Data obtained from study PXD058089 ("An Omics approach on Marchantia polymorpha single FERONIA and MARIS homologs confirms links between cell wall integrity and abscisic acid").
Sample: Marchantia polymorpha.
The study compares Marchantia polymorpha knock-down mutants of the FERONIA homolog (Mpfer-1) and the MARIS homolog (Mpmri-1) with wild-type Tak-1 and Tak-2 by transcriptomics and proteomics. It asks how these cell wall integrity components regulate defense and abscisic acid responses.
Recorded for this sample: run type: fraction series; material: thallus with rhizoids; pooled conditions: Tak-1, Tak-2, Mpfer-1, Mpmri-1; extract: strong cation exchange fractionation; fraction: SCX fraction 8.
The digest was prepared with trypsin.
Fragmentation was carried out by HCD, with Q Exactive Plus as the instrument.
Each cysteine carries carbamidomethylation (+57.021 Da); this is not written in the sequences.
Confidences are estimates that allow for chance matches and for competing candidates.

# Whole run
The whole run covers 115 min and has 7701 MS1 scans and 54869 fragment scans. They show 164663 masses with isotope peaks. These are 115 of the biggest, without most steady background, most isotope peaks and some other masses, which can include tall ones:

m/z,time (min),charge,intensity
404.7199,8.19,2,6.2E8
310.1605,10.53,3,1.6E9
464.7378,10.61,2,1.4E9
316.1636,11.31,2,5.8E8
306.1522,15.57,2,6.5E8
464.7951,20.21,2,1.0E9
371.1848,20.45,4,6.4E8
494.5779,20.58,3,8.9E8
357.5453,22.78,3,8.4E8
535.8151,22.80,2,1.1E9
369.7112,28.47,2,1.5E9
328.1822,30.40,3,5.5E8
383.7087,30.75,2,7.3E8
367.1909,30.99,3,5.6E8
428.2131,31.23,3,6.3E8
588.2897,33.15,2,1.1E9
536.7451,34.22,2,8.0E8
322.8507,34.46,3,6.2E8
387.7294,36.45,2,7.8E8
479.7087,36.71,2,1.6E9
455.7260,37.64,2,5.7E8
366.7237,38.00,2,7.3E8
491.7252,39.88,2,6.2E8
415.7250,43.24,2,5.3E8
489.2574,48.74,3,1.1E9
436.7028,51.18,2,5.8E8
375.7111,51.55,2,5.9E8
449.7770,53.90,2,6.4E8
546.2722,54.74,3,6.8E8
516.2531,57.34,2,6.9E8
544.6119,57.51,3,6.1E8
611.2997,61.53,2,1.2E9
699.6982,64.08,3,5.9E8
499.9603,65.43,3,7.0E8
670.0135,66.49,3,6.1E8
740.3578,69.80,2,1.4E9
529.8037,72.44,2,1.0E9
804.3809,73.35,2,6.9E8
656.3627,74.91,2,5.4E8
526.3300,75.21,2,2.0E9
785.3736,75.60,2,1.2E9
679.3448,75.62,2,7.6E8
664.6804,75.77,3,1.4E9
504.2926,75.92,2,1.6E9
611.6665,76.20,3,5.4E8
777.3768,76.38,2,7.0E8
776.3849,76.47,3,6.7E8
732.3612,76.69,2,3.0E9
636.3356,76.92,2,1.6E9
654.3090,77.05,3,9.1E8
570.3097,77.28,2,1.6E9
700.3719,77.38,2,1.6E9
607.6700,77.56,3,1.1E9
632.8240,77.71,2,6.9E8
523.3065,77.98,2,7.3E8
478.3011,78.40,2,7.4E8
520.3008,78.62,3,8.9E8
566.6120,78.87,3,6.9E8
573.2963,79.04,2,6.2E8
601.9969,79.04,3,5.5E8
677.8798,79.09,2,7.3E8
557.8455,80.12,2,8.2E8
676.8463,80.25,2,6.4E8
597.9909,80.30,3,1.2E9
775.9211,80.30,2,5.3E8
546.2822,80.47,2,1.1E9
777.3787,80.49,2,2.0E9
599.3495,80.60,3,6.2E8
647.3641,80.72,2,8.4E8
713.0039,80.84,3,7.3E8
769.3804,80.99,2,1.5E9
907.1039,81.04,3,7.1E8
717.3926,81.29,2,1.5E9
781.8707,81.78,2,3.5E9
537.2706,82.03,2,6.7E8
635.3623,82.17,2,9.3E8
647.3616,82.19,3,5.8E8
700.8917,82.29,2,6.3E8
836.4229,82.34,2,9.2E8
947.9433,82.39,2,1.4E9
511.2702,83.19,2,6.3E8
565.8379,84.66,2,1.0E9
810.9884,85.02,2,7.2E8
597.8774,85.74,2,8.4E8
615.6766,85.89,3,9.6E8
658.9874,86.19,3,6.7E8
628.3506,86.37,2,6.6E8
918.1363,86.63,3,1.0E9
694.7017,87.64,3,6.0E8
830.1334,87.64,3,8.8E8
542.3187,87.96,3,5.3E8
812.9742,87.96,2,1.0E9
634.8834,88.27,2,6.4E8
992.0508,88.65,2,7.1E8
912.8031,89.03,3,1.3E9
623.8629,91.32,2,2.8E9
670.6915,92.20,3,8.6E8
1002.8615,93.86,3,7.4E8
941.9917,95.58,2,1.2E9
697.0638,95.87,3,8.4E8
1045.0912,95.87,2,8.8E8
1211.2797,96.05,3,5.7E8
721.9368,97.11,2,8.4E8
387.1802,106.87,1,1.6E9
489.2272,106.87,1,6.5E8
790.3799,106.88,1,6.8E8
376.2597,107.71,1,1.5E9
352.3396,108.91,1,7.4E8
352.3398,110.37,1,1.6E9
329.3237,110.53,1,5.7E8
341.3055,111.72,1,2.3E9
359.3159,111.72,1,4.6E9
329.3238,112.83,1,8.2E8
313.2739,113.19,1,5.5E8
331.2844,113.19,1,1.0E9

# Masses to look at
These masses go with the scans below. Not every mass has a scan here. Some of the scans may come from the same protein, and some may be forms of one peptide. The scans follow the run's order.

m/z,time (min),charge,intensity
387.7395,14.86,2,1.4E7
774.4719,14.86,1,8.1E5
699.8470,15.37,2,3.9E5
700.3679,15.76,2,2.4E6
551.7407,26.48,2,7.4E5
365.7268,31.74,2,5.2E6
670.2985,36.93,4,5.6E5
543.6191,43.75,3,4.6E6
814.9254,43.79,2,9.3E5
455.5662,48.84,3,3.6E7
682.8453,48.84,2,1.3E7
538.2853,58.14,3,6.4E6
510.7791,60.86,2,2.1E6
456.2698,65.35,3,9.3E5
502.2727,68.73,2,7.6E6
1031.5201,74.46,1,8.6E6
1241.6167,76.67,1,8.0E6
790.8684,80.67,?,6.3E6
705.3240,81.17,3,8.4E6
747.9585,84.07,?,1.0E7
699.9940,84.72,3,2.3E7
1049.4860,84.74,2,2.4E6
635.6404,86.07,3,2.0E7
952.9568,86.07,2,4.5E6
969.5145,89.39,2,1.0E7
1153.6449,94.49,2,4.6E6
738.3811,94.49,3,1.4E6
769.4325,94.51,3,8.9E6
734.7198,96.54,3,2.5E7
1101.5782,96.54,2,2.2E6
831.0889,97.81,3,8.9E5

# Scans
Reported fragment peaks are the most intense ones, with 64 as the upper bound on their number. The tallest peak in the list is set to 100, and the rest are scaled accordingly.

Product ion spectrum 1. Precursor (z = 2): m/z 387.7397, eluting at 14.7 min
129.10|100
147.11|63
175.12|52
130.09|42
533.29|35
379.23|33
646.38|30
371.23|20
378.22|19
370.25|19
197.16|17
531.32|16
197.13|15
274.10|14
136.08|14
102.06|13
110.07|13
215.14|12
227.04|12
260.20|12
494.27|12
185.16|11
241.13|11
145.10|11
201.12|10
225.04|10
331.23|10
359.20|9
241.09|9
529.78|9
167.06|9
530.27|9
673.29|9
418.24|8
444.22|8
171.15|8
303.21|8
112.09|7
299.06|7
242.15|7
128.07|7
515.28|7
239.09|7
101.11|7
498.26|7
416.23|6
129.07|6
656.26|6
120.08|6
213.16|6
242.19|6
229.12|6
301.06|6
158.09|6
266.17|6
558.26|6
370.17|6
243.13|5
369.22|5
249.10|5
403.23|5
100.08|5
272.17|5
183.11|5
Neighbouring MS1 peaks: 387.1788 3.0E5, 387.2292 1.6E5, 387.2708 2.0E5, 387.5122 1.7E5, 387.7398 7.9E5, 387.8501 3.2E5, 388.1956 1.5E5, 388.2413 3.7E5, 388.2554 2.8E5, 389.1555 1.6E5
Best candidate: KISDAIK [high, 95%]
Ion assignments:
  101.11 a1
  129.10 y1-H2O
  130.09 y1-NH3
  147.11 y1
  242.19 b2
  260.20 y2
  274.10 internal SDA
  331.23 y3
  379.23 precursor-NH3^2
  498.26 b5-NH3
  515.28 b5
  533.29 y5
  646.38 y6

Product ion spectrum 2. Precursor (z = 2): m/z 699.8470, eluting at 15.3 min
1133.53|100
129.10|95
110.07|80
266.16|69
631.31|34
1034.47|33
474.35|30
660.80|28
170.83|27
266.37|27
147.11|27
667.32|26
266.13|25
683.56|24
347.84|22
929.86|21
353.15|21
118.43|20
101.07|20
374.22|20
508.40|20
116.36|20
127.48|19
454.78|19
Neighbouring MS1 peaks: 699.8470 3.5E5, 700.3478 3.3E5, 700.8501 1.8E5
Best candidate: HKVEDAAATAEEK [high, 90%]
Ion assignments:
  110.07 imm. H
  129.10 y1-H2O
  147.11 y1
  266.16 b2
  631.31 y12^2
  1034.47 y10
  1133.53 y11

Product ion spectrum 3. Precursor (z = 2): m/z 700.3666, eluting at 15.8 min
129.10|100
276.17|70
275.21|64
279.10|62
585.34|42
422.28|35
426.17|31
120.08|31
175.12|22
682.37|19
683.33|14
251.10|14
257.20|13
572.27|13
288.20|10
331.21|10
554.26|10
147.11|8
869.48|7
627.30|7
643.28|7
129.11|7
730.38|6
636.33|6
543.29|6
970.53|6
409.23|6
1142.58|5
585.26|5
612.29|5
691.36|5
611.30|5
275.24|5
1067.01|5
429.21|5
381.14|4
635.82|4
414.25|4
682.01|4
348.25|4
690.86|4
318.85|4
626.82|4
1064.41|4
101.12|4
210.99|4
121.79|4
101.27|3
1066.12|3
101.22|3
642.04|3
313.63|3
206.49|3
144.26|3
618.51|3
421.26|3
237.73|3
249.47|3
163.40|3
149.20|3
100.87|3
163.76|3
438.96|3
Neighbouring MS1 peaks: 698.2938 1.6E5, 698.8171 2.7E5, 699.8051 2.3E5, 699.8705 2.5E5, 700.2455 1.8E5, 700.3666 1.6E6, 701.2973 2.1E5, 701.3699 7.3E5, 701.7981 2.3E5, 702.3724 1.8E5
Best candidate: KQGDTPTKPDVGR isolated at M+1 [high, 85%]
Ion assignments:
  129.11 imm. R
  175.12 y1
  331.21 y3
  429.21 b4
  543.29 y5
  626.82 y12-H2O^2
  635.82 y12^2
  636.33 y12^2 M+1
  690.86 precursor-H2O^2
  691.36 precursor-NH3^2
  869.48 y8
  970.53 y9
  1142.58 y11

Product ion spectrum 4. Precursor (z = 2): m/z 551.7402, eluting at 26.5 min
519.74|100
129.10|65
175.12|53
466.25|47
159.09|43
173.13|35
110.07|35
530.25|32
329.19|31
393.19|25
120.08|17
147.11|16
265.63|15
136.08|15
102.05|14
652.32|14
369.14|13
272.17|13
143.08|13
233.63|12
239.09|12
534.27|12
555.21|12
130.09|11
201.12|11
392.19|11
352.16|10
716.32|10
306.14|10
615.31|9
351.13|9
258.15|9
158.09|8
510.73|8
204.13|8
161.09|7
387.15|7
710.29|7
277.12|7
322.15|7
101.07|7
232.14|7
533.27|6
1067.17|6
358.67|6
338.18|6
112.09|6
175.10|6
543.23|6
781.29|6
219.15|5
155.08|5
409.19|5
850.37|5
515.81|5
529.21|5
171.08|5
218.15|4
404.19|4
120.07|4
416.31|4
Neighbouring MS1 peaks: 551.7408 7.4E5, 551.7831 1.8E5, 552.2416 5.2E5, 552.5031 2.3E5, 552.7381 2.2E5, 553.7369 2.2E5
Best candidate: [Gln->pyro-Glu]-QSSTWHAM[Oxidation]R [very high, 99%]
Ion assignments:
  101.07 imm. Q
  110.07 imm. H
  112.09 imm. R-NH3
  158.09 y1-NH3
  159.09 imm. W
  171.08 a2
  175.12 y1
  233.63 y4-CH4SO^2
  265.63 y4^2
  322.15 y2
  329.19 y3-CH4SO
  358.67 y5^2
  369.14 b4-H2O
  387.15 b4
  393.19 y3
  409.19 y6^2
  466.25 y4-CH4SO
  519.74 precursor-CH4SO^2
  530.25 y4
  543.23 precursor-NH3^2
  555.21 b5-H2O
  710.29 b6
  716.32 y5

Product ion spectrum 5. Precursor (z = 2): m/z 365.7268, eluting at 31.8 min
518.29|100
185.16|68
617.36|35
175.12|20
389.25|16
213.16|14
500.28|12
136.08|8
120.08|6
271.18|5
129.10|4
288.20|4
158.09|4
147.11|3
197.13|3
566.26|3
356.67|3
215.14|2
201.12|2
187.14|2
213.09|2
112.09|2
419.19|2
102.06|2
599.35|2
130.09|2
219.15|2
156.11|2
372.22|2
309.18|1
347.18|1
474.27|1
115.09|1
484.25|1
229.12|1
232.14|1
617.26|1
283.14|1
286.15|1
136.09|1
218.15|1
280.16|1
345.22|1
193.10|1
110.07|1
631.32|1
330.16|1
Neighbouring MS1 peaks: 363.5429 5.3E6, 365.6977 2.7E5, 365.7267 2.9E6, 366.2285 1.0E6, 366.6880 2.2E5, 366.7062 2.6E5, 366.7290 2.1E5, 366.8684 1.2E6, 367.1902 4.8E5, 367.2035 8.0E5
Best candidate: IVQATAK [low, 50%]
Ion assignments:
  129.10 y1-H2O
  130.09 y1-NH3
  147.11 y1
  185.16 a2
  201.12 y2-NH3
  213.16 b2
  218.15 y2
  372.22 y4-H2O
  500.28 y5-H2O
  518.29 y5
  599.35 y6-H2O
  617.36 y6

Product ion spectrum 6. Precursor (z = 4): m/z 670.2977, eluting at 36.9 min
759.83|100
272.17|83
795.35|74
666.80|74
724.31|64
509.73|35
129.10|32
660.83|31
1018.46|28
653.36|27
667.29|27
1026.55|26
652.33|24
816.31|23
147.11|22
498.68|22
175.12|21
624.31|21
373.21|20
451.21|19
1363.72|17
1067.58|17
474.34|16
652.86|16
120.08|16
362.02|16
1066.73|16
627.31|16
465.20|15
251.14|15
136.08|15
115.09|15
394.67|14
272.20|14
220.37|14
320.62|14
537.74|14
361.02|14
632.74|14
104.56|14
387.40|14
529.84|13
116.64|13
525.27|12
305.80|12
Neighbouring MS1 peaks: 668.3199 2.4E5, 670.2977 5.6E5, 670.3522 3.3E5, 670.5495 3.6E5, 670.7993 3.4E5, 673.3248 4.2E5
Best candidate: AAPETCTSGTLAADGQEPHCHGTPGR [high, 90%]
Ion assignments:
  115.09 a2
  175.12 y1
  509.73 y9^2
  624.31 y6
  666.80 y12^2
  724.31 y13^2
  759.83 y14^2
  795.35 y15^2
  1018.46 y9

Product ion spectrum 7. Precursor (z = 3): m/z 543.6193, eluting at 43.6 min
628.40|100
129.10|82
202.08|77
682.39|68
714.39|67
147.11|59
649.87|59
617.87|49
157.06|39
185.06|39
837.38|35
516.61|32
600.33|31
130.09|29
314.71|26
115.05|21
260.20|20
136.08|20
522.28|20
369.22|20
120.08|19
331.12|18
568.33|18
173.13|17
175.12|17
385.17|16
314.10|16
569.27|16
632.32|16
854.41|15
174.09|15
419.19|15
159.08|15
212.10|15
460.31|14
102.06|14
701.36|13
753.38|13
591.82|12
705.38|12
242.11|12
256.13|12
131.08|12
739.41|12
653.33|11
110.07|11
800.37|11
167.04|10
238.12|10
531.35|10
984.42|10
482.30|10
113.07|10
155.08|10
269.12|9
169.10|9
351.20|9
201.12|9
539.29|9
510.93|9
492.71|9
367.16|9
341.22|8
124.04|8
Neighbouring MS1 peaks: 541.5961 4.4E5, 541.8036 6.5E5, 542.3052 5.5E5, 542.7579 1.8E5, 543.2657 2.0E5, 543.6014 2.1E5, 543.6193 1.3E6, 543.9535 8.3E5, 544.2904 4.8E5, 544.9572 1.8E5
Best candidate: SNEVRPNGM[Oxidation]PASLIK [very high, 99%]
Ion assignments:
  102.06 imm. E
  129.10 y1-H2O
  130.09 y1-NH3
  131.08 internal AS-CO
  147.11 y1
  159.08 internal AS
  169.10 internal PA
  173.13 internal SL-CO
  174.09 a2
  185.06 b2-NH3
  201.12 internal SL
  202.08 b2
  212.10 internal PN
  238.12 internal PAS-H2O
  256.13 internal PAS
  260.20 y2
  269.12 internal PNG
  314.10 b3-NH3
  314.71 y6^2
  331.12 b3
  369.22 internal PASL
  419.19 b8-NH3^2
  460.31 y4
  482.30 internal PASLI
  492.71 b9-NH3^2
  522.28 y10^2
  531.35 y5
  569.27 b5-NH3
  591.82 y11-NH3^2
  600.33 y11^2
  617.87 y12-CH4SO^2
  628.40 y6
  649.87 y12^2
  682.39 y13-CH4SO^2
  705.38 y13-H2O^2
  714.39 y13^2
  837.38 b8-NH3
  854.41 b8
  984.42 b9-NH3

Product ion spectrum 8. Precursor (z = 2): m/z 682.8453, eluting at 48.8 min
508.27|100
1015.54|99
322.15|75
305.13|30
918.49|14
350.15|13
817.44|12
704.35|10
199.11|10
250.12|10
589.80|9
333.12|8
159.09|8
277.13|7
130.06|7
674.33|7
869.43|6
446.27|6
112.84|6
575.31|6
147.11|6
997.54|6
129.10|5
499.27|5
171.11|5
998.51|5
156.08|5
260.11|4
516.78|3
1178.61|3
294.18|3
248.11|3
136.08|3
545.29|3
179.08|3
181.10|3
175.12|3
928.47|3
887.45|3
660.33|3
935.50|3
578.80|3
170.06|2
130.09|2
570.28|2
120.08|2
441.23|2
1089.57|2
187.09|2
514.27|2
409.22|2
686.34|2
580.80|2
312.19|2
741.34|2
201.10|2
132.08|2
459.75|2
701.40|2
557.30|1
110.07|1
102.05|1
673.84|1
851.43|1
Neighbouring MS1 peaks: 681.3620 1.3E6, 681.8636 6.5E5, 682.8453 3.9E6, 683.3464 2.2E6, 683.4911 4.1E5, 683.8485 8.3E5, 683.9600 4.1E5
Best candidate: WYPTIEEGNKK [very high, 99%]
Ion assignments:
  102.05 imm. E
  129.10 y1-H2O
  130.09 y1-NH3
  136.08 imm. Y
  147.11 y1
  159.09 imm. W
  171.11 internal PT-CO
  181.10 internal PT-H2O
  199.11 internal PT
  294.18 internal PTI-H2O
  312.19 internal PTI
  322.15 a2
  350.15 b2
  409.22 y7^2
  441.23 internal PTIE
  446.27 y4
  459.75 y8^2
  499.27 y9-H2O^2
  508.27 y9^2
  557.30 y5-H2O
  570.28 internal PTIEE
  575.31 y5
  580.80 y10-H2O^2
  589.80 y10^2
  673.84 precursor-H2O^2
  674.33 precursor-NH3^2
  686.34 y6-H2O
  704.35 y6
  817.44 y7
  918.49 y8
  997.54 y9-H2O
  998.51 y9-NH3
  1015.54 y9
  1178.61 y10

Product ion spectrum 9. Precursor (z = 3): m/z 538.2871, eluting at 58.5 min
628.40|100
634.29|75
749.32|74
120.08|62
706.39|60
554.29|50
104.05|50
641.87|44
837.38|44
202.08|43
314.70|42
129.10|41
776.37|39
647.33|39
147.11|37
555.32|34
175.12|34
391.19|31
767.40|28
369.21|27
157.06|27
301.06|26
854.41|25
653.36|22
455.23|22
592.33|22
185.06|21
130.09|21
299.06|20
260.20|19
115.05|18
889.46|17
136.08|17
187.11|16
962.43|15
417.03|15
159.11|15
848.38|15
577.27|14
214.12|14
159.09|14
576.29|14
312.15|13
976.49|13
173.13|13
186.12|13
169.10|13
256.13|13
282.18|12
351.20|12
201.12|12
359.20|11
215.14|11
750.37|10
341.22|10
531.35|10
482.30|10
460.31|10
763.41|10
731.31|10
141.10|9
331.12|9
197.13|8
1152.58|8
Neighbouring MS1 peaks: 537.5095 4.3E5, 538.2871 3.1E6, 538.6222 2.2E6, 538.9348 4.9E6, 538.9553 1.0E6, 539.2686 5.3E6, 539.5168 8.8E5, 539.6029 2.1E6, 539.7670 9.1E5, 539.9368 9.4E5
Against scan 7, the neutral mass is about 16.00 Da lighter. The peaks in common include scan 7's b3, b8, y1, y2, y4, y5, y6 and y6^2. Moved by the same mass, divided by the ion's charge: scan 7's y11^2 to 592.33, y12^2 to 641.87, y13^2 to 706.39.
Best candidate: SNEVRPNGMPASLIK [very high, 99%]
Ion assignments:
  104.05 imm. M
  129.10 y1-H2O
  130.09 y1-NH3
  147.11 y1
  185.06 b2-NH3
  202.08 b2
  256.13 internal PAS
  260.20 y2
  314.70 y6^2
  331.12 b3
  369.21 internal PASL
  460.31 y4
  531.35 y5
  577.27 b11^2
  592.33 y11^2
  628.40 y6
  641.87 y12^2
  706.39 y13^2
  763.41 y14^2
  837.38 b8-NH3
  854.41 b8
Probably co-isolated: KNPDVVNVDGWSER [z=3] - y1 175.12, y3 391.19, b4 455.23, b5 554.29, y5 634.29, b6 653.36, y6 749.32, b7 767.40, y8 962.43

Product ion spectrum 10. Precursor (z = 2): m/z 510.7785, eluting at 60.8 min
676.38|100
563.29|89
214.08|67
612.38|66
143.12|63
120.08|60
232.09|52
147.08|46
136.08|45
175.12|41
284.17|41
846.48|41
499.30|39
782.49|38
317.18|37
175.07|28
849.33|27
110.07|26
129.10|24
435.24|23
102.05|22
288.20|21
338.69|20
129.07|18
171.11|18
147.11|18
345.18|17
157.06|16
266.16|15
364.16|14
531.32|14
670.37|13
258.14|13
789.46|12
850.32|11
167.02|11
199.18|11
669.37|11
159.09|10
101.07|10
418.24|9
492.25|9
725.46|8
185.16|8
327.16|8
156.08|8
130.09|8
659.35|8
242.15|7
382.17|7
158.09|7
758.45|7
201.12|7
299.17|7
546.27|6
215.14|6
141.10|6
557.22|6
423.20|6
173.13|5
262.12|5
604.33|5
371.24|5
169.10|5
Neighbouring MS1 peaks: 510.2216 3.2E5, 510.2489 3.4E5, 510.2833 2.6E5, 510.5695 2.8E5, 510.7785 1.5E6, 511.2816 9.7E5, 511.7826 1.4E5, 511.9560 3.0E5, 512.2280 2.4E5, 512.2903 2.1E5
Best candidate: SSGLLQM[Oxidation]LR [very high, 99%]
Ion assignments:
  101.07 imm. Q
  143.12 internal GL-CO
  147.08 a2
  157.06 b2-H2O
  158.09 y1-NH3
  171.11 internal GL
  175.07 b2
  175.12 y1
  214.08 b3-H2O
  232.09 b3
  242.15 internal LQ
  258.14 internal SGL
  288.20 y2
  317.18 a4
  327.16 b4-H2O
  338.69 y5^2
  345.18 b4
  371.24 y3-CH4SO
  435.24 y3
  499.30 y4-CH4SO
  546.27 y4-NH3
  563.29 y4
  612.38 y5-CH4SO
  659.35 y5-NH3
  676.38 y5
  725.46 y6-CH4SO
  782.49 y7-CH4SO
  789.46 y6
  846.48 y7

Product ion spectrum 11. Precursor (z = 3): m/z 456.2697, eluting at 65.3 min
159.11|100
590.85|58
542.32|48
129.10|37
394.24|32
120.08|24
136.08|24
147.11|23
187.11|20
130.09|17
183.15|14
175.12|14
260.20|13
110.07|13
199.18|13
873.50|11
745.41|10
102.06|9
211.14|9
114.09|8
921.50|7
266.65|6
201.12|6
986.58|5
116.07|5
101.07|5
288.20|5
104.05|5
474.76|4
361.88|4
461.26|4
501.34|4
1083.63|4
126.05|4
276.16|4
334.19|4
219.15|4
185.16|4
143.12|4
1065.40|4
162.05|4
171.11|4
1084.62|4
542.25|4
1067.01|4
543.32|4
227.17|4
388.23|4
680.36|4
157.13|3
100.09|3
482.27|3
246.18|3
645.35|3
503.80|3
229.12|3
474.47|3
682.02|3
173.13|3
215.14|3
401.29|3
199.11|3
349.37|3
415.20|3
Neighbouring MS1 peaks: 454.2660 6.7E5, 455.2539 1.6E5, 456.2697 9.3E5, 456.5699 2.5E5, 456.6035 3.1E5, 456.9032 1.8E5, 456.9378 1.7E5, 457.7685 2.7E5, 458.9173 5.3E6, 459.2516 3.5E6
Best candidate: SVPPLKDELQLK [very high, 99%]
Ion assignments:
  101.07 imm. Q
  102.06 imm. E
  129.10 y1-H2O
  130.09 y1-NH3
  147.11 y1
  159.11 a2
  183.15 internal PL-CO
  187.11 b2
  211.14 internal PL
  260.20 y2
  361.88 y9^3
  394.24 y10^3
  501.34 y4
  542.32 y9^2
  590.85 y10^2
  680.36 internal PPLKDE
  745.41 y6
  873.50 y7
  986.58 y8
  1083.63 y9

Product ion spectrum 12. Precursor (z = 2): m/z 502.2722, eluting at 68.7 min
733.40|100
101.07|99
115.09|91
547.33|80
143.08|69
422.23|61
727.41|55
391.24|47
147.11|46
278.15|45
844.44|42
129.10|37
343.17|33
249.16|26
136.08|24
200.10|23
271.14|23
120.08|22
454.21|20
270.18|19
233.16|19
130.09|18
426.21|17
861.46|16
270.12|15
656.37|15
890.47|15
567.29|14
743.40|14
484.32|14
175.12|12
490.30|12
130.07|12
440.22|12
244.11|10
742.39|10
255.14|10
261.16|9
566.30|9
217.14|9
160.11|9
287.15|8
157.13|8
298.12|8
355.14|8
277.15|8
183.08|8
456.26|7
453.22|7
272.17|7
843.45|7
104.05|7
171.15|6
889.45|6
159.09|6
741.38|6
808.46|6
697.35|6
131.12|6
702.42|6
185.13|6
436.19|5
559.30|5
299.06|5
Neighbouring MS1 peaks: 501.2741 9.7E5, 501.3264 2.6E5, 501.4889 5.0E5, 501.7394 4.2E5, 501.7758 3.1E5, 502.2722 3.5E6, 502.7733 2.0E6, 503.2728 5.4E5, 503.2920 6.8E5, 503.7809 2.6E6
Best candidate: AAQWGVLMK [very high, 99%]
Ion assignments:
  101.07 imm. Q
  104.05 imm. M
  115.09 a2
  129.10 y1-H2O
  130.09 y1-NH3
  143.08 b2
  147.11 y1
  159.09 imm. W
  200.10 internal AQ
  244.11 internal WG
  270.18 internal GVL
  271.14 b3
  278.15 y2
  343.17 internal WGV
  391.24 y3
  456.26 internal WGVL
  490.30 y4
  547.33 y5
  733.40 y6
  844.44 y7-NH3
  861.46 y7

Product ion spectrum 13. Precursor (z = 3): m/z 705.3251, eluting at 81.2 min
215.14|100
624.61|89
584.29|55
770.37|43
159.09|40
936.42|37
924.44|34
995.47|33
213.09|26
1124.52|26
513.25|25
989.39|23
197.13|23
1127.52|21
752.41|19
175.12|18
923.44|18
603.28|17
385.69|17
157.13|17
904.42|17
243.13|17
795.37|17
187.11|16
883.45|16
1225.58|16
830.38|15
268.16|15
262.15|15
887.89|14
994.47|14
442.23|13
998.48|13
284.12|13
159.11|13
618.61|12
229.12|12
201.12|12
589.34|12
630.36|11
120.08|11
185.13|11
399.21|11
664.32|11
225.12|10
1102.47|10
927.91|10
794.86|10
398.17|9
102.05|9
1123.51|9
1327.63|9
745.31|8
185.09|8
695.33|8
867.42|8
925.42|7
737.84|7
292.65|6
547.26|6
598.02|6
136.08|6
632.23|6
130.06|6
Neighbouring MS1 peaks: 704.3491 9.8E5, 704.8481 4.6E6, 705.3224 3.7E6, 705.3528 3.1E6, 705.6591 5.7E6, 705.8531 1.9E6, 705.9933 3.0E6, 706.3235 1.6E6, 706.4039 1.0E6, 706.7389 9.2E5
Best candidate: ELPDANM[Oxidation]SIEDLWANHSR [very high, 99%]
Ion assignments:
  102.05 a1
  159.09 imm. W
  175.12 y1
  185.09 internal PD-CO
  201.12 internal SI
  213.09 internal PD
  215.14 a2
  225.12 b2-H2O
  229.12 internal DL
  243.13 b2
  262.15 y2
  284.12 internal PDA
  292.65 y5^2
  385.69 y6^2
  398.17 internal PDAN
  399.21 y3
  442.23 y7^2
  513.25 y4
  584.29 y5
  624.61 y16^3
  664.32 y11^2
  737.84 y12^2
  770.37 y6
  794.86 y13^2
  795.37 y13^2 M+1
  830.38 y14^2
  883.45 y7
  887.89 y15^2
  904.42 y16-CH4SO^2
  927.91 y16-NH3^2
  936.42 y16^2
  998.48 y8
  1127.52 y9
  1327.63 y11

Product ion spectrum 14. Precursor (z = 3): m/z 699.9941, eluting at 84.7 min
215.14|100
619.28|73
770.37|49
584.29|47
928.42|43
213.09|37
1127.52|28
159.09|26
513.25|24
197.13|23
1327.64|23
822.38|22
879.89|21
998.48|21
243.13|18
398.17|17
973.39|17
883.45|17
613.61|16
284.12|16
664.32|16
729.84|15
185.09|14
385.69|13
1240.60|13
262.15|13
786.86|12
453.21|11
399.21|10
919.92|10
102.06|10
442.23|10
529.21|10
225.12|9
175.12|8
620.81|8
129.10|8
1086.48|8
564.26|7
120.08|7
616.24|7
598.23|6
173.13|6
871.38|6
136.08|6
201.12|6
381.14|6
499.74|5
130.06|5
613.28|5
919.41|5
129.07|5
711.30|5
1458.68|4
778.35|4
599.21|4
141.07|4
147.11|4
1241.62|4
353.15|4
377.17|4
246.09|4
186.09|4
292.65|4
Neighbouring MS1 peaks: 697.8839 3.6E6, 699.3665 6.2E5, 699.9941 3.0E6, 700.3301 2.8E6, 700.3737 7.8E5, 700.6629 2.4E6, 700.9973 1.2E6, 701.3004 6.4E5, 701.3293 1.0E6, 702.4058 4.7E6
Against scan 13, the neutral mass is about 15.99 Da lighter. Recurring here: scan 13's y6, y6^2, y7, y7^2, y8, y9, y11 and y11^2. Moved by the same mass, divided by the ion's charge: that scan's y12^2 to 729.84, y13^2 to 786.86, y14^2 to 822.38, y15^2 to 879.89, y16^2 to 928.42.
Best candidate: ELPDANMSIEDLWANHSR [very high, 99%]
Ion assignments:
  102.06 a1
  159.09 imm. W
  173.13 internal SI-CO
  175.12 y1
  185.09 internal PD-CO
  186.09 internal AN
  201.12 internal SI
  213.09 internal PD
  215.14 a2
  225.12 b2-H2O
  243.13 b2
  246.09 internal NM
  262.15 y2
  284.12 internal PDA
  292.65 y5^2
  377.17 y6-NH3^2
  385.69 y6^2
  398.17 internal PDAN
  399.21 y3
  442.23 y7^2
  499.74 y8^2
  513.25 y4
  529.21 internal PDANM
  564.26 y9^2
  584.29 y5
  616.24 internal PDANMS
  619.28 y16^3
  620.81 y10^2
  664.32 y11^2
  729.84 y12^2
  770.37 y6
  778.35 y13-NH3^2
  786.86 y13^2
  822.38 y14^2
  871.38 y15-NH3^2
  879.89 y15^2
  883.45 y7
  919.41 y16-H2O^2
  919.92 y16-NH3^2
  928.42 y16^2
  998.48 y8
  1127.52 y9
  1240.60 y10
  1327.64 y11
  1458.68 y12

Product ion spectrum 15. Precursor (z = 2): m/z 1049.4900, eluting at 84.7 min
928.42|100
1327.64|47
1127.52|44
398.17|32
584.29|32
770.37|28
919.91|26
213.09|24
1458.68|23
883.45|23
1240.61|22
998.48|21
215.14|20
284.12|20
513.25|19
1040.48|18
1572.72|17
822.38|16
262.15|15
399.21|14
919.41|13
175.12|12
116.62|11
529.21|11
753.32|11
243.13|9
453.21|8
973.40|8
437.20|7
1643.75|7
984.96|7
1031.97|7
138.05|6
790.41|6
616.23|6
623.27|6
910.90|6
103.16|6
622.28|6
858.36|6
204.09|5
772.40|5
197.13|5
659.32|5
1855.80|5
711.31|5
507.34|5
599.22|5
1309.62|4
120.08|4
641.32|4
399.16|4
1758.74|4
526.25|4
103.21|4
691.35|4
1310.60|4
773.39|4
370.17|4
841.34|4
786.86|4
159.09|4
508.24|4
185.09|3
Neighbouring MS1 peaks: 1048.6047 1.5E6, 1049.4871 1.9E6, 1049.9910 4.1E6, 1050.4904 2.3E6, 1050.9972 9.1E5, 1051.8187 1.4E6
The same neutral mass as scan 14, at another charge and at about the same time. Recurring here: that scan's y8, y9, y10, y11, y12, y13^2, y14^2 and y16^2.
Best candidate: ELPDANMSIEDLWANHSR [very high, 99%]
Ion assignments:
  159.09 imm. W
  175.12 y1
  185.09 internal PD-CO
  213.09 internal PD
  215.14 a2
  243.13 b2
  262.15 y2
  284.12 internal PDA
  398.17 internal PDAN
  399.21 y3
  437.20 b4-H2O
  508.24 b5-H2O
  513.25 y4
  526.25 b5
  529.21 internal PDANM
  584.29 y5
  622.28 b6-H2O
  623.27 b6-NH3
  753.32 b7-H2O
  770.37 y6
  786.86 y13^2
  822.38 y14^2
  841.34 b8-NH3
  858.36 b8
  883.45 y7
  919.41 y16-H2O^2
  919.91 y16-NH3^2
  928.42 y16^2
  984.96 y17^2
  998.48 y8
  1040.48 precursor-H2O^2
  1127.52 y9
  1240.61 y10
  1309.62 y11-H2O
  1310.60 b12-H2O
  1327.64 y11
  1458.68 y12
  1572.72 y13
  1643.75 y14

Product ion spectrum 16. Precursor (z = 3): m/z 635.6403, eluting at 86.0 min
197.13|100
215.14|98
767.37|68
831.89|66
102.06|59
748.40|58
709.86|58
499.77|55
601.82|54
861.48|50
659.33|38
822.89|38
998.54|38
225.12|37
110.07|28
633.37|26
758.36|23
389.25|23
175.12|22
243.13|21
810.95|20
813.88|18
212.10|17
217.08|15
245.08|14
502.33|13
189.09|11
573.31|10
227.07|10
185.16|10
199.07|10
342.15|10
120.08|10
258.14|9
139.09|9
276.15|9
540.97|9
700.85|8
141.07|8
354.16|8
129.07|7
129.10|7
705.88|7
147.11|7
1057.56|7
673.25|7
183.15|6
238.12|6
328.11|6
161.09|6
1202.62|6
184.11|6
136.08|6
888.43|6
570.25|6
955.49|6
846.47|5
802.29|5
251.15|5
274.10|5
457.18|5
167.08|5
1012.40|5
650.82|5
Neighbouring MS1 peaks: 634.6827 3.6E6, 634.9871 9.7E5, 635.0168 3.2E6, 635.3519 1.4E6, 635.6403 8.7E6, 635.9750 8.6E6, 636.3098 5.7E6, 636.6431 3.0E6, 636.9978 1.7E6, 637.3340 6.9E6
Best candidate: ELEDTDGFHIDMITLR [very high, 99%]
Ion assignments:
  102.06 a1
  110.07 imm. H
  120.08 imm. F
  175.12 y1
  189.09 internal DT-CO
  199.07 internal DT-H2O
  215.14 a2
  217.08 internal DT
  225.12 b2-H2O
  227.07 internal ED-H2O
  243.13 b2
  245.08 internal ED
  251.15 internal HI
  274.10 internal TDG
  342.15 internal GFH
  354.16 b3-H2O
  389.25 y3
  457.18 internal DGFH
  499.77 y8^2
  502.33 y4
  573.31 y9^2
  601.82 y10^2
  633.37 y5
  650.82 y11-NH3^2
  659.33 y11^2
  700.85 y12-H2O^2
  709.86 y12^2
  748.40 y6
  758.36 y13-H2O^2
  767.37 y13^2
  822.89 y14-H2O^2
  831.89 y14^2
  861.48 y7
  888.43 y15^2
  998.54 y8

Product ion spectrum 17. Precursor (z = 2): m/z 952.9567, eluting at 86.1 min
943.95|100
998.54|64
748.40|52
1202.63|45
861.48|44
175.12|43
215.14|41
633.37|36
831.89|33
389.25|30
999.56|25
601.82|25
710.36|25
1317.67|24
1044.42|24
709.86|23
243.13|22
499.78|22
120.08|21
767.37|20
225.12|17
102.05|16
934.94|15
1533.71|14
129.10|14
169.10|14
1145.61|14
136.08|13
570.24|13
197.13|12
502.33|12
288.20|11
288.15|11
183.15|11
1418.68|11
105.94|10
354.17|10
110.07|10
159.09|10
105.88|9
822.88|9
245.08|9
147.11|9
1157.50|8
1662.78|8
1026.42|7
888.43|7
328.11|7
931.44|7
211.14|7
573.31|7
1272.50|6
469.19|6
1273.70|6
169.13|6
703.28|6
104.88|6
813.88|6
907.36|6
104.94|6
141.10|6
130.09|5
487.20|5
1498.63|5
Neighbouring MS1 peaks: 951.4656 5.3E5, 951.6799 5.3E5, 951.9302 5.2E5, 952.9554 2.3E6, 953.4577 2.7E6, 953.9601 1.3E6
The same neutral mass as scan 16, at another charge and at about the same time. The peaks in common include that scan's y8, y8^2, y9^2, y10^2, y12^2, y13^2, y14^2 and y15^2.
Best candidate: ELEDTDGFHIDMITLR [very high, 99%]
Ion assignments:
  102.05 a1
  110.07 imm. H
  120.08 imm. F
  175.12 y1
  215.14 a2
  225.12 b2-H2O
  243.13 b2
  245.08 internal ED
  288.20 y2
  354.17 b3-H2O
  389.25 y3
  469.19 b4-H2O
  487.20 b4
  499.78 y8^2
  502.33 y4
  570.24 b5-H2O
  573.31 y9^2
  601.82 y10^2
  633.37 y5
  703.28 b6
  709.86 y12^2
  710.36 y12^2 M+1
  748.40 y6
  767.37 y13^2
  822.88 y14-H2O^2
  831.89 y14^2
  861.48 y7
  888.43 y15^2
  907.36 b8
  943.95 precursor-H2O^2
  998.54 y8
  1026.42 b9-H2O
  1044.42 b9
  1145.61 y9
  1157.50 b10
  1202.63 y10
  1317.67 y11
  1498.63 b13-H2O
  1533.71 y13
  1662.78 y14

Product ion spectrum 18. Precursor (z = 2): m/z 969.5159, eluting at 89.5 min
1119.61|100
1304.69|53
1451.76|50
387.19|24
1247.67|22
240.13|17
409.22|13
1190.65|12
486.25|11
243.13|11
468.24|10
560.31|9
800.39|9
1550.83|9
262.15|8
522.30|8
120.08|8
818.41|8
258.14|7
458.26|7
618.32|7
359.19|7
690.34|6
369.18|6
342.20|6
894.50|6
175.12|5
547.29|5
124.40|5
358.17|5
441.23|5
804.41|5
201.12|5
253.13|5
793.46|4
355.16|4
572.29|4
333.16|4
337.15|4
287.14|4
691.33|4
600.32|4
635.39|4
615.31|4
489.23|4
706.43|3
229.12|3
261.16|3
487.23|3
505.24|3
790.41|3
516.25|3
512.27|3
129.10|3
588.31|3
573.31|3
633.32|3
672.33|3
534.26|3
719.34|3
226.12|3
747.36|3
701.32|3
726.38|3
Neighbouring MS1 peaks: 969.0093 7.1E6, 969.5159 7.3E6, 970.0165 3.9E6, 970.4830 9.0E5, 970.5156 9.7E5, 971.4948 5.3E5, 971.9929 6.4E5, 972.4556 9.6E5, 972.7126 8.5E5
Best candidate: GSLEVFGGAPQTSALLFSR isolated at M+1 [very high, 99%]
Ion assignments:
  120.08 imm. F
  175.12 y1
  201.12 internal SL
  226.12 internal PQ
  229.12 internal EV
  240.13 b3-H2O
  243.13 internal LE
  258.14 b3
  261.16 internal LF
  262.15 y2
  333.16 internal FGGA
  342.20 internal LEV
  359.19 a4
  369.18 b4-H2O
  387.19 b4
  409.22 y3
  458.26 a5
  468.24 b5-H2O
  486.25 b5
  522.30 y4
  560.31 y10^2
  615.31 b6-H2O
  633.32 b6
  635.39 y5
  672.33 b7-H2O
  690.34 b7
  706.43 y6
  726.38 y14^2
  747.36 b8
  790.41 a9
  793.46 y7
  800.39 b9-H2O
  818.41 b9
  894.50 y8
  1119.61 y10
  1190.65 y11
  1247.67 y12
  1304.69 y13
  1451.76 y14
  1550.83 y15

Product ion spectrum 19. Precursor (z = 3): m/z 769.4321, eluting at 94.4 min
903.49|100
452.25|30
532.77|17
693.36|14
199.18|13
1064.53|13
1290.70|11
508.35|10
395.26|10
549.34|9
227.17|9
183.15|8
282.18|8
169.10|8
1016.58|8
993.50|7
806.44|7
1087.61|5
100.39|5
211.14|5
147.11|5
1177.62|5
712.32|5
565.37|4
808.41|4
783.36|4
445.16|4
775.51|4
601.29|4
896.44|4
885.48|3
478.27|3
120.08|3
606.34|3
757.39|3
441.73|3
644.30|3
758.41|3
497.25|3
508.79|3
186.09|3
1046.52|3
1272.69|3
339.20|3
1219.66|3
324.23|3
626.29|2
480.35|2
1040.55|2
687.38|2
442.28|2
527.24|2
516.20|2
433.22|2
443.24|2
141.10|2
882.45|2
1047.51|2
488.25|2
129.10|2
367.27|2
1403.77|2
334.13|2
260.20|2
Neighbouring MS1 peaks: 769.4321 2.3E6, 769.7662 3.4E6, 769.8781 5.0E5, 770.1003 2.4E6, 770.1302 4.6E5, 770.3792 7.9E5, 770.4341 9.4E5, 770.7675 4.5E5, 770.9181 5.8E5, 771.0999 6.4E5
Best candidate: LLPALGPLGSDGQALPLSQSMLK [very high, 99%]
Ion assignments:
  129.10 y1-H2O
  141.10 internal PA-CO
  147.11 y1
  169.10 internal PA
  183.15 internal LP-CO
  186.09 internal GQ
  199.18 a2
  211.14 internal LP
  227.17 b2
  260.20 y2
  282.18 internal LPA
  324.23 b3
  339.20 internal PALG
  367.27 a4
  395.26 b4
  443.24 y8-H2O^2
  452.25 y8^2
  478.27 y4
  480.35 a5
  508.35 b5
  508.79 y9^2
  527.24 internal PLGSDG
  549.34 internal PALGPL
  565.37 b6
  644.30 internal PLSQSM
  693.36 y6
  757.39 y15-H2O^2
  775.51 b8
  806.44 y7
  885.48 y8-H2O
  903.49 y8
  1016.58 y9
  1040.55 y21^2
  1087.61 y10
  1219.66 b13
  1272.69 y12
  1290.70 b14
  1403.77 b15

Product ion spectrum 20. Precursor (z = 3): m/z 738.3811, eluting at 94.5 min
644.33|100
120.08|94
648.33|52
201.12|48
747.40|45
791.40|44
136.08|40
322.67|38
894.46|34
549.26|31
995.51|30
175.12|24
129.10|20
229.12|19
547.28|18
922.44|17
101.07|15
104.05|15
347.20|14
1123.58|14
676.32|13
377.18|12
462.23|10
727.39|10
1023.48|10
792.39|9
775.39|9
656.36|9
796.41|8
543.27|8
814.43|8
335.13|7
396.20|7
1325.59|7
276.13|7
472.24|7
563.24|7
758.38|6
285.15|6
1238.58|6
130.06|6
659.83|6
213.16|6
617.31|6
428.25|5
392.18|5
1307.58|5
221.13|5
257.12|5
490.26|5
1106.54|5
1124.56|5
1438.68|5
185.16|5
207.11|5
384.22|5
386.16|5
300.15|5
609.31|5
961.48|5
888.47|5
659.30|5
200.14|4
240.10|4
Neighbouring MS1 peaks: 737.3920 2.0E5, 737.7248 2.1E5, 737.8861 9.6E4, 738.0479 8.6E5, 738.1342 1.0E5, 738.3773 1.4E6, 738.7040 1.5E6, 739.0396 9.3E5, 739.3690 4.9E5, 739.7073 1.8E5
Best candidate: DLKDALASFQQTFVVSDATR isolated at M+1 [very high, 99%]
Ion assignments:
  101.07 imm. Q
  120.08 imm. F
  175.12 y1
  201.12 a2
  229.12 b2
  257.12 internal QQ
  276.13 internal FQ
  300.15 internal DAL
  347.20 y3
  377.18 internal QTF
  428.25 internal LKDA
  462.23 y4
  472.24 b4
  543.27 b5
  549.26 y5
  609.31 b11^2
  617.31 y11-H2O^2
  648.33 y6
  656.36 b6
  659.83 b12^2
  727.39 b7
  747.40 y7
  796.41 b8-H2O
  814.43 b8
  894.46 y8
  961.48 b9
  995.51 y9
  1106.54 y10-NH3
  1123.58 y10

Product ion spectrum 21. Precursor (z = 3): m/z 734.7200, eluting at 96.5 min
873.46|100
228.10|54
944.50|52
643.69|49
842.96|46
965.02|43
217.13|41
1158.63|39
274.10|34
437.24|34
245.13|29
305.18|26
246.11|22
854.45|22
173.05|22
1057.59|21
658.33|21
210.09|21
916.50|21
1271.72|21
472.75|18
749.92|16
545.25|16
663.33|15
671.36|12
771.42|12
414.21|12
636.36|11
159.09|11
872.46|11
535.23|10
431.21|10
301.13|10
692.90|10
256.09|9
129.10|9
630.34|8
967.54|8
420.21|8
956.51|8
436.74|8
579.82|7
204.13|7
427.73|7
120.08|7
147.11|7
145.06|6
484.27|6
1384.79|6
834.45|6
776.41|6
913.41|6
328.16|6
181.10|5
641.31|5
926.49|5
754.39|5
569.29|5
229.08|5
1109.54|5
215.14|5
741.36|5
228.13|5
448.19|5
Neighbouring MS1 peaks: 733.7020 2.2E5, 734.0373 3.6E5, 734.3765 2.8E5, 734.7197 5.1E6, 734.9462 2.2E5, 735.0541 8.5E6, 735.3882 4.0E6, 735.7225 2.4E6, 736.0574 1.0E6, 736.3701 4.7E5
Best candidate: DGTPFWNLLTIAPIKDDTGK [very high, 99%]
Ion assignments:
  120.08 imm. F
  129.10 y1-H2O
  145.06 a2
  147.11 y1
  159.09 imm. W
  173.05 b2
  204.13 y2
  215.14 internal LT
  217.13 internal PF-CO
  245.13 internal PF
  246.11 a3
  256.09 b3-H2O
  274.10 b3
  301.13 internal WN
  305.18 y3
  414.21 internal WNL
  420.21 y4
  431.21 internal PFW
  437.24 y8^2
  448.19 internal FWN
  472.75 y9^2
  535.23 y5
  545.25 internal PFWN
  569.29 internal PIKDD
  579.82 y11^2
  636.36 y12^2
  643.69 y17^3
  658.33 internal PFWNL
  663.33 y6
  692.90 y13^2
  749.92 y14^2
  771.42 internal PFWNLL
  776.41 y7
  834.45 b15^2
  842.96 y15^2
  873.46 y8
  913.41 b8-H2O
  916.50 y16^2
  926.49 y9-H2O
  944.50 y9
  956.51 y17-NH3^2
  965.02 y17^2
  1057.59 y10
  1158.63 y11
  1271.72 y12
  1384.79 y13

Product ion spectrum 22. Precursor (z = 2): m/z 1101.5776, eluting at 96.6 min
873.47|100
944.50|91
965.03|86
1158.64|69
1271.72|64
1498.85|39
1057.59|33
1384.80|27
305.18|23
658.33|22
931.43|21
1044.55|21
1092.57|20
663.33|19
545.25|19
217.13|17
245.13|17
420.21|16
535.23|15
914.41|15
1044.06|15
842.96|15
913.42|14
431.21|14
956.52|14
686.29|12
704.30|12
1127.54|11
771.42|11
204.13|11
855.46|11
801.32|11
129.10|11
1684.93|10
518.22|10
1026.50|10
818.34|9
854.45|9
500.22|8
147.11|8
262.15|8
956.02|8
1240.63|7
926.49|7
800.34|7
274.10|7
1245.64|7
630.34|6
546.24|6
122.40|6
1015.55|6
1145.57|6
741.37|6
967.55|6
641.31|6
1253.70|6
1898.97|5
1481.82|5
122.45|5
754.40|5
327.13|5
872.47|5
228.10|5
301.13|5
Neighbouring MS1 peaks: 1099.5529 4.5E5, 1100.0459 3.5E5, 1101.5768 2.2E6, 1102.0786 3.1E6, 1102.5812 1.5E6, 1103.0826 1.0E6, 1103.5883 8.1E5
Same neutral mass as scan 21, at another charge and at about the same time. The peaks in common include that scan's y8, y9, y10, y11, y12, y13, y15^2 and y17^2.
Best candidate: DGTPFWNLLTIAPIKDDTGK [very high, 99%]
Ion assignments:
  129.10 y1-H2O
  147.11 y1
  204.13 y2
  217.13 internal PF-CO
  245.13 internal PF
  274.10 b3
  301.13 internal WN
  305.18 y3
  420.21 y4
  431.21 internal PFW
  500.22 b5-H2O
  518.22 b5
  535.23 y5
  545.25 internal PFWN
  658.33 internal PFWNL
  663.33 y6
  686.29 b6-H2O
  704.30 b6
  771.42 internal PFWNLL
  800.34 b7-H2O
  801.32 b7-NH3
  818.34 b7
  842.96 y15^2
  855.46 y8-H2O
  873.47 y8
  913.42 b8-H2O
  926.49 y9-H2O
  931.43 b8
  944.50 y9
  956.02 y17-H2O^2
  956.52 y17-H2O^2 M+1
  965.03 y17^2
  1015.55 y18^2
  1026.50 b9-H2O
  1044.06 y19^2
  1057.59 y10
  1092.57 precursor-H2O^2
  1127.54 b10-H2O
  1158.64 y11
  1240.63 b11-H2O
  1253.70 y12-H2O
  1271.72 y12
  1384.80 y13
  1481.82 y14-NH3
  1498.85 y14
  1684.93 y15

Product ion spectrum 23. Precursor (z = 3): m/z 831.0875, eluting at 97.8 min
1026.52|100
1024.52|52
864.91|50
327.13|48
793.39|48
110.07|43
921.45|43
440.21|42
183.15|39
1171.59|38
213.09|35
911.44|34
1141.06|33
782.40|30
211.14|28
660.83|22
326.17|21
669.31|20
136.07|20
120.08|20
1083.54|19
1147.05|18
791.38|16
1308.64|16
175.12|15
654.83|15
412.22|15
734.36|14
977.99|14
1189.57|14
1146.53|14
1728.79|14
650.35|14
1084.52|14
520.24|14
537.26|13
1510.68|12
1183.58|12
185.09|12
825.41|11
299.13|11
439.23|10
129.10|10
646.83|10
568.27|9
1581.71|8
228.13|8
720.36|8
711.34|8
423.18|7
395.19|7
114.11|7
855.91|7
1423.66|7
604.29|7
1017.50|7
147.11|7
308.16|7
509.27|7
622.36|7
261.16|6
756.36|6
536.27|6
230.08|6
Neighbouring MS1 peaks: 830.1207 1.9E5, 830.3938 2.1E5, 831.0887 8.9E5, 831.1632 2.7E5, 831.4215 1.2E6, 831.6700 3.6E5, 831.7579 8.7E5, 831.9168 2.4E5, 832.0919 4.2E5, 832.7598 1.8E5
Best candidate: LPDNPIIFASDHFLELTEYTR [very high, 99%]
Ion assignments:
  110.07 imm. H
  120.08 imm. F
  136.07 imm. Y
  175.12 y1
  183.15 a2
  185.09 internal PD-CO
  211.14 b2
  213.09 internal PD
  230.08 internal DN
  261.16 internal IF
  308.16 b3-H2O
  326.17 b3
  327.13 internal PDN
  412.22 a4
  423.18 b4-NH3
  439.23 y3
  440.21 b4
  520.24 b5-NH3
  537.26 b5
  568.27 y4
  622.36 a6
  650.35 b6
  654.83 y10^2
  660.83 b12^2
  669.31 y5
  734.36 b13^2
  782.40 y6
  791.38 y13^2
  793.39 y20^3
  825.41 precursor-NH3^3
  855.91 y14-H2O^2
  864.91 y14^2
  911.44 y7
  921.45 y15^2
  977.99 y16^2
  1017.50 y17-H2O^2
  1024.52 y8
  1026.52 y17^2
  1083.54 y18^2
  1141.06 y19^2
  1171.59 y9
  1183.58 b11
  1189.57 y20^2
  1308.64 y10
  1423.66 y11
  1728.79 y14

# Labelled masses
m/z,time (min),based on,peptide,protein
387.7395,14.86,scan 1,KISDAIK,non-specific serine/threonine protein kinase (A0A176WSA1)
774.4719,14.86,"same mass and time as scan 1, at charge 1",KISDAIK,non-specific serine/threonine protein kinase (A0A176WSA1)
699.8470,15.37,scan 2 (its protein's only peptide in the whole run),HKVEDAAATAEEK,Uncharacterized protein (A0A176W9J1) (rests on one peptide)
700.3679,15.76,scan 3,KQGDTPTKPDVGR isolated at M+1,non-specific serine/threonine protein kinase (A0A176WSA1)
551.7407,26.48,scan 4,[Gln->pyro-Glu]-QSSTWHAM[Oxidation]R,non-specific serine/threonine protein kinase (A0A176WSA1)
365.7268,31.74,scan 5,IVQATAK (uncertain),"non-specific serine/threonine protein kinase (A0A176WSA1), if the peptide is right"
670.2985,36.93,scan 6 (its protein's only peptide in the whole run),AAPETCTSGTLAADGQEPHCHGTPGR,Patatin (A0AAF6BKW0) (rests on one peptide)
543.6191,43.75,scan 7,SNEVRPNGM[Oxidation]PASLIK,non-specific serine/threonine protein kinase (A0A176WSA1)
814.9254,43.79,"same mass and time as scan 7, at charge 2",SNEVRPNGM[Oxidation]PASLIK,non-specific serine/threonine protein kinase (A0A176WSA1)
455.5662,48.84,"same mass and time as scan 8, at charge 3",WYPTIEEGNKK,TPM domain-containing protein (A0A176WGG9)
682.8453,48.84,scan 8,WYPTIEEGNKK,TPM domain-containing protein (A0A176WGG9)
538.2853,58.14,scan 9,SNEVRPNGMPASLIK,non-specific serine/threonine protein kinase (A0A176WSA1)
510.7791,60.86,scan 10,SSGLLQM[Oxidation]LR,non-specific serine/threonine protein kinase (A0A176WSA1)
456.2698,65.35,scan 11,SVPPLKDELQLK,non-specific serine/threonine protein kinase (A0A176WSA1)
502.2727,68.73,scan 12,AAQWGVLMK,non-specific serine/threonine protein kinase (A0A176WSA1)
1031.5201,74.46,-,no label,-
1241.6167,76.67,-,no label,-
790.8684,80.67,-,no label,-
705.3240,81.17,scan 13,ELPDANM[Oxidation]SIEDLWANHSR,non-specific serine/threonine protein kinase (A0A176WSA1)
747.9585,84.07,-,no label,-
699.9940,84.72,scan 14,ELPDANMSIEDLWANHSR,non-specific serine/threonine protein kinase (A0A176WSA1)
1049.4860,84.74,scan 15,ELPDANMSIEDLWANHSR,non-specific serine/threonine protein kinase (A0A176WSA1)
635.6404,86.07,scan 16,ELEDTDGFHIDMITLR,TPM domain-containing protein (A0A176WGG9)
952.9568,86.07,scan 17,ELEDTDGFHIDMITLR,TPM domain-containing protein (A0A176WGG9)
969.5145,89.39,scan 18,GSLEVFGGAPQTSALLFSR isolated at M+1,non-specific serine/threonine protein kinase (A0A176WSA1)
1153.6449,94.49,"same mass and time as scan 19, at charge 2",LLPALGPLGSDGQALPLSQSMLK,non-specific serine/threonine protein kinase (A0A176WSA1)
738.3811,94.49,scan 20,DLKDALASFQQTFVVSDATR isolated at M+1,non-specific serine/threonine protein kinase (A0A176WSA1)
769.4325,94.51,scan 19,LLPALGPLGSDGQALPLSQSMLK,non-specific serine/threonine protein kinase (A0A176WSA1)
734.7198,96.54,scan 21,DGTPFWNLLTIAPIKDDTGK,non-specific serine/threonine protein kinase (A0A176WSA1)
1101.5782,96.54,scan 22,DGTPFWNLLTIAPIKDDTGK,non-specific serine/threonine protein kinase (A0A176WSA1)
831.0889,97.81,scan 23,LPDNPIIFASDHFLELTEYTR,non-specific serine/threonine protein kinase (A0A176WSA1)

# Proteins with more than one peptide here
- Scans 1, 3, 4, 7, 9, 10, 11, 12, 13, 14, 15, 18, 19, 20, 21, 22 and 23: 13 peptides of non-specific serine/threonine protein kinase (AXG93_2587s1380, A0A176WSA1). These scans cover residues 17-29, 33-51, 77-99, 231-239, 281-300, 364-383, 403-417, 458-469, 525-533, 600-620, 643-649, 730-747 and 757-765 of its 1115 residues. Scan 5 may belong here too.
- Scans 8, 16 and 17: 2 peptides of TPM domain-containing protein (AXG93_1842s1090, A0A176WGG9). These scans cover residues 108-123 and 142-152 of its 272 residues.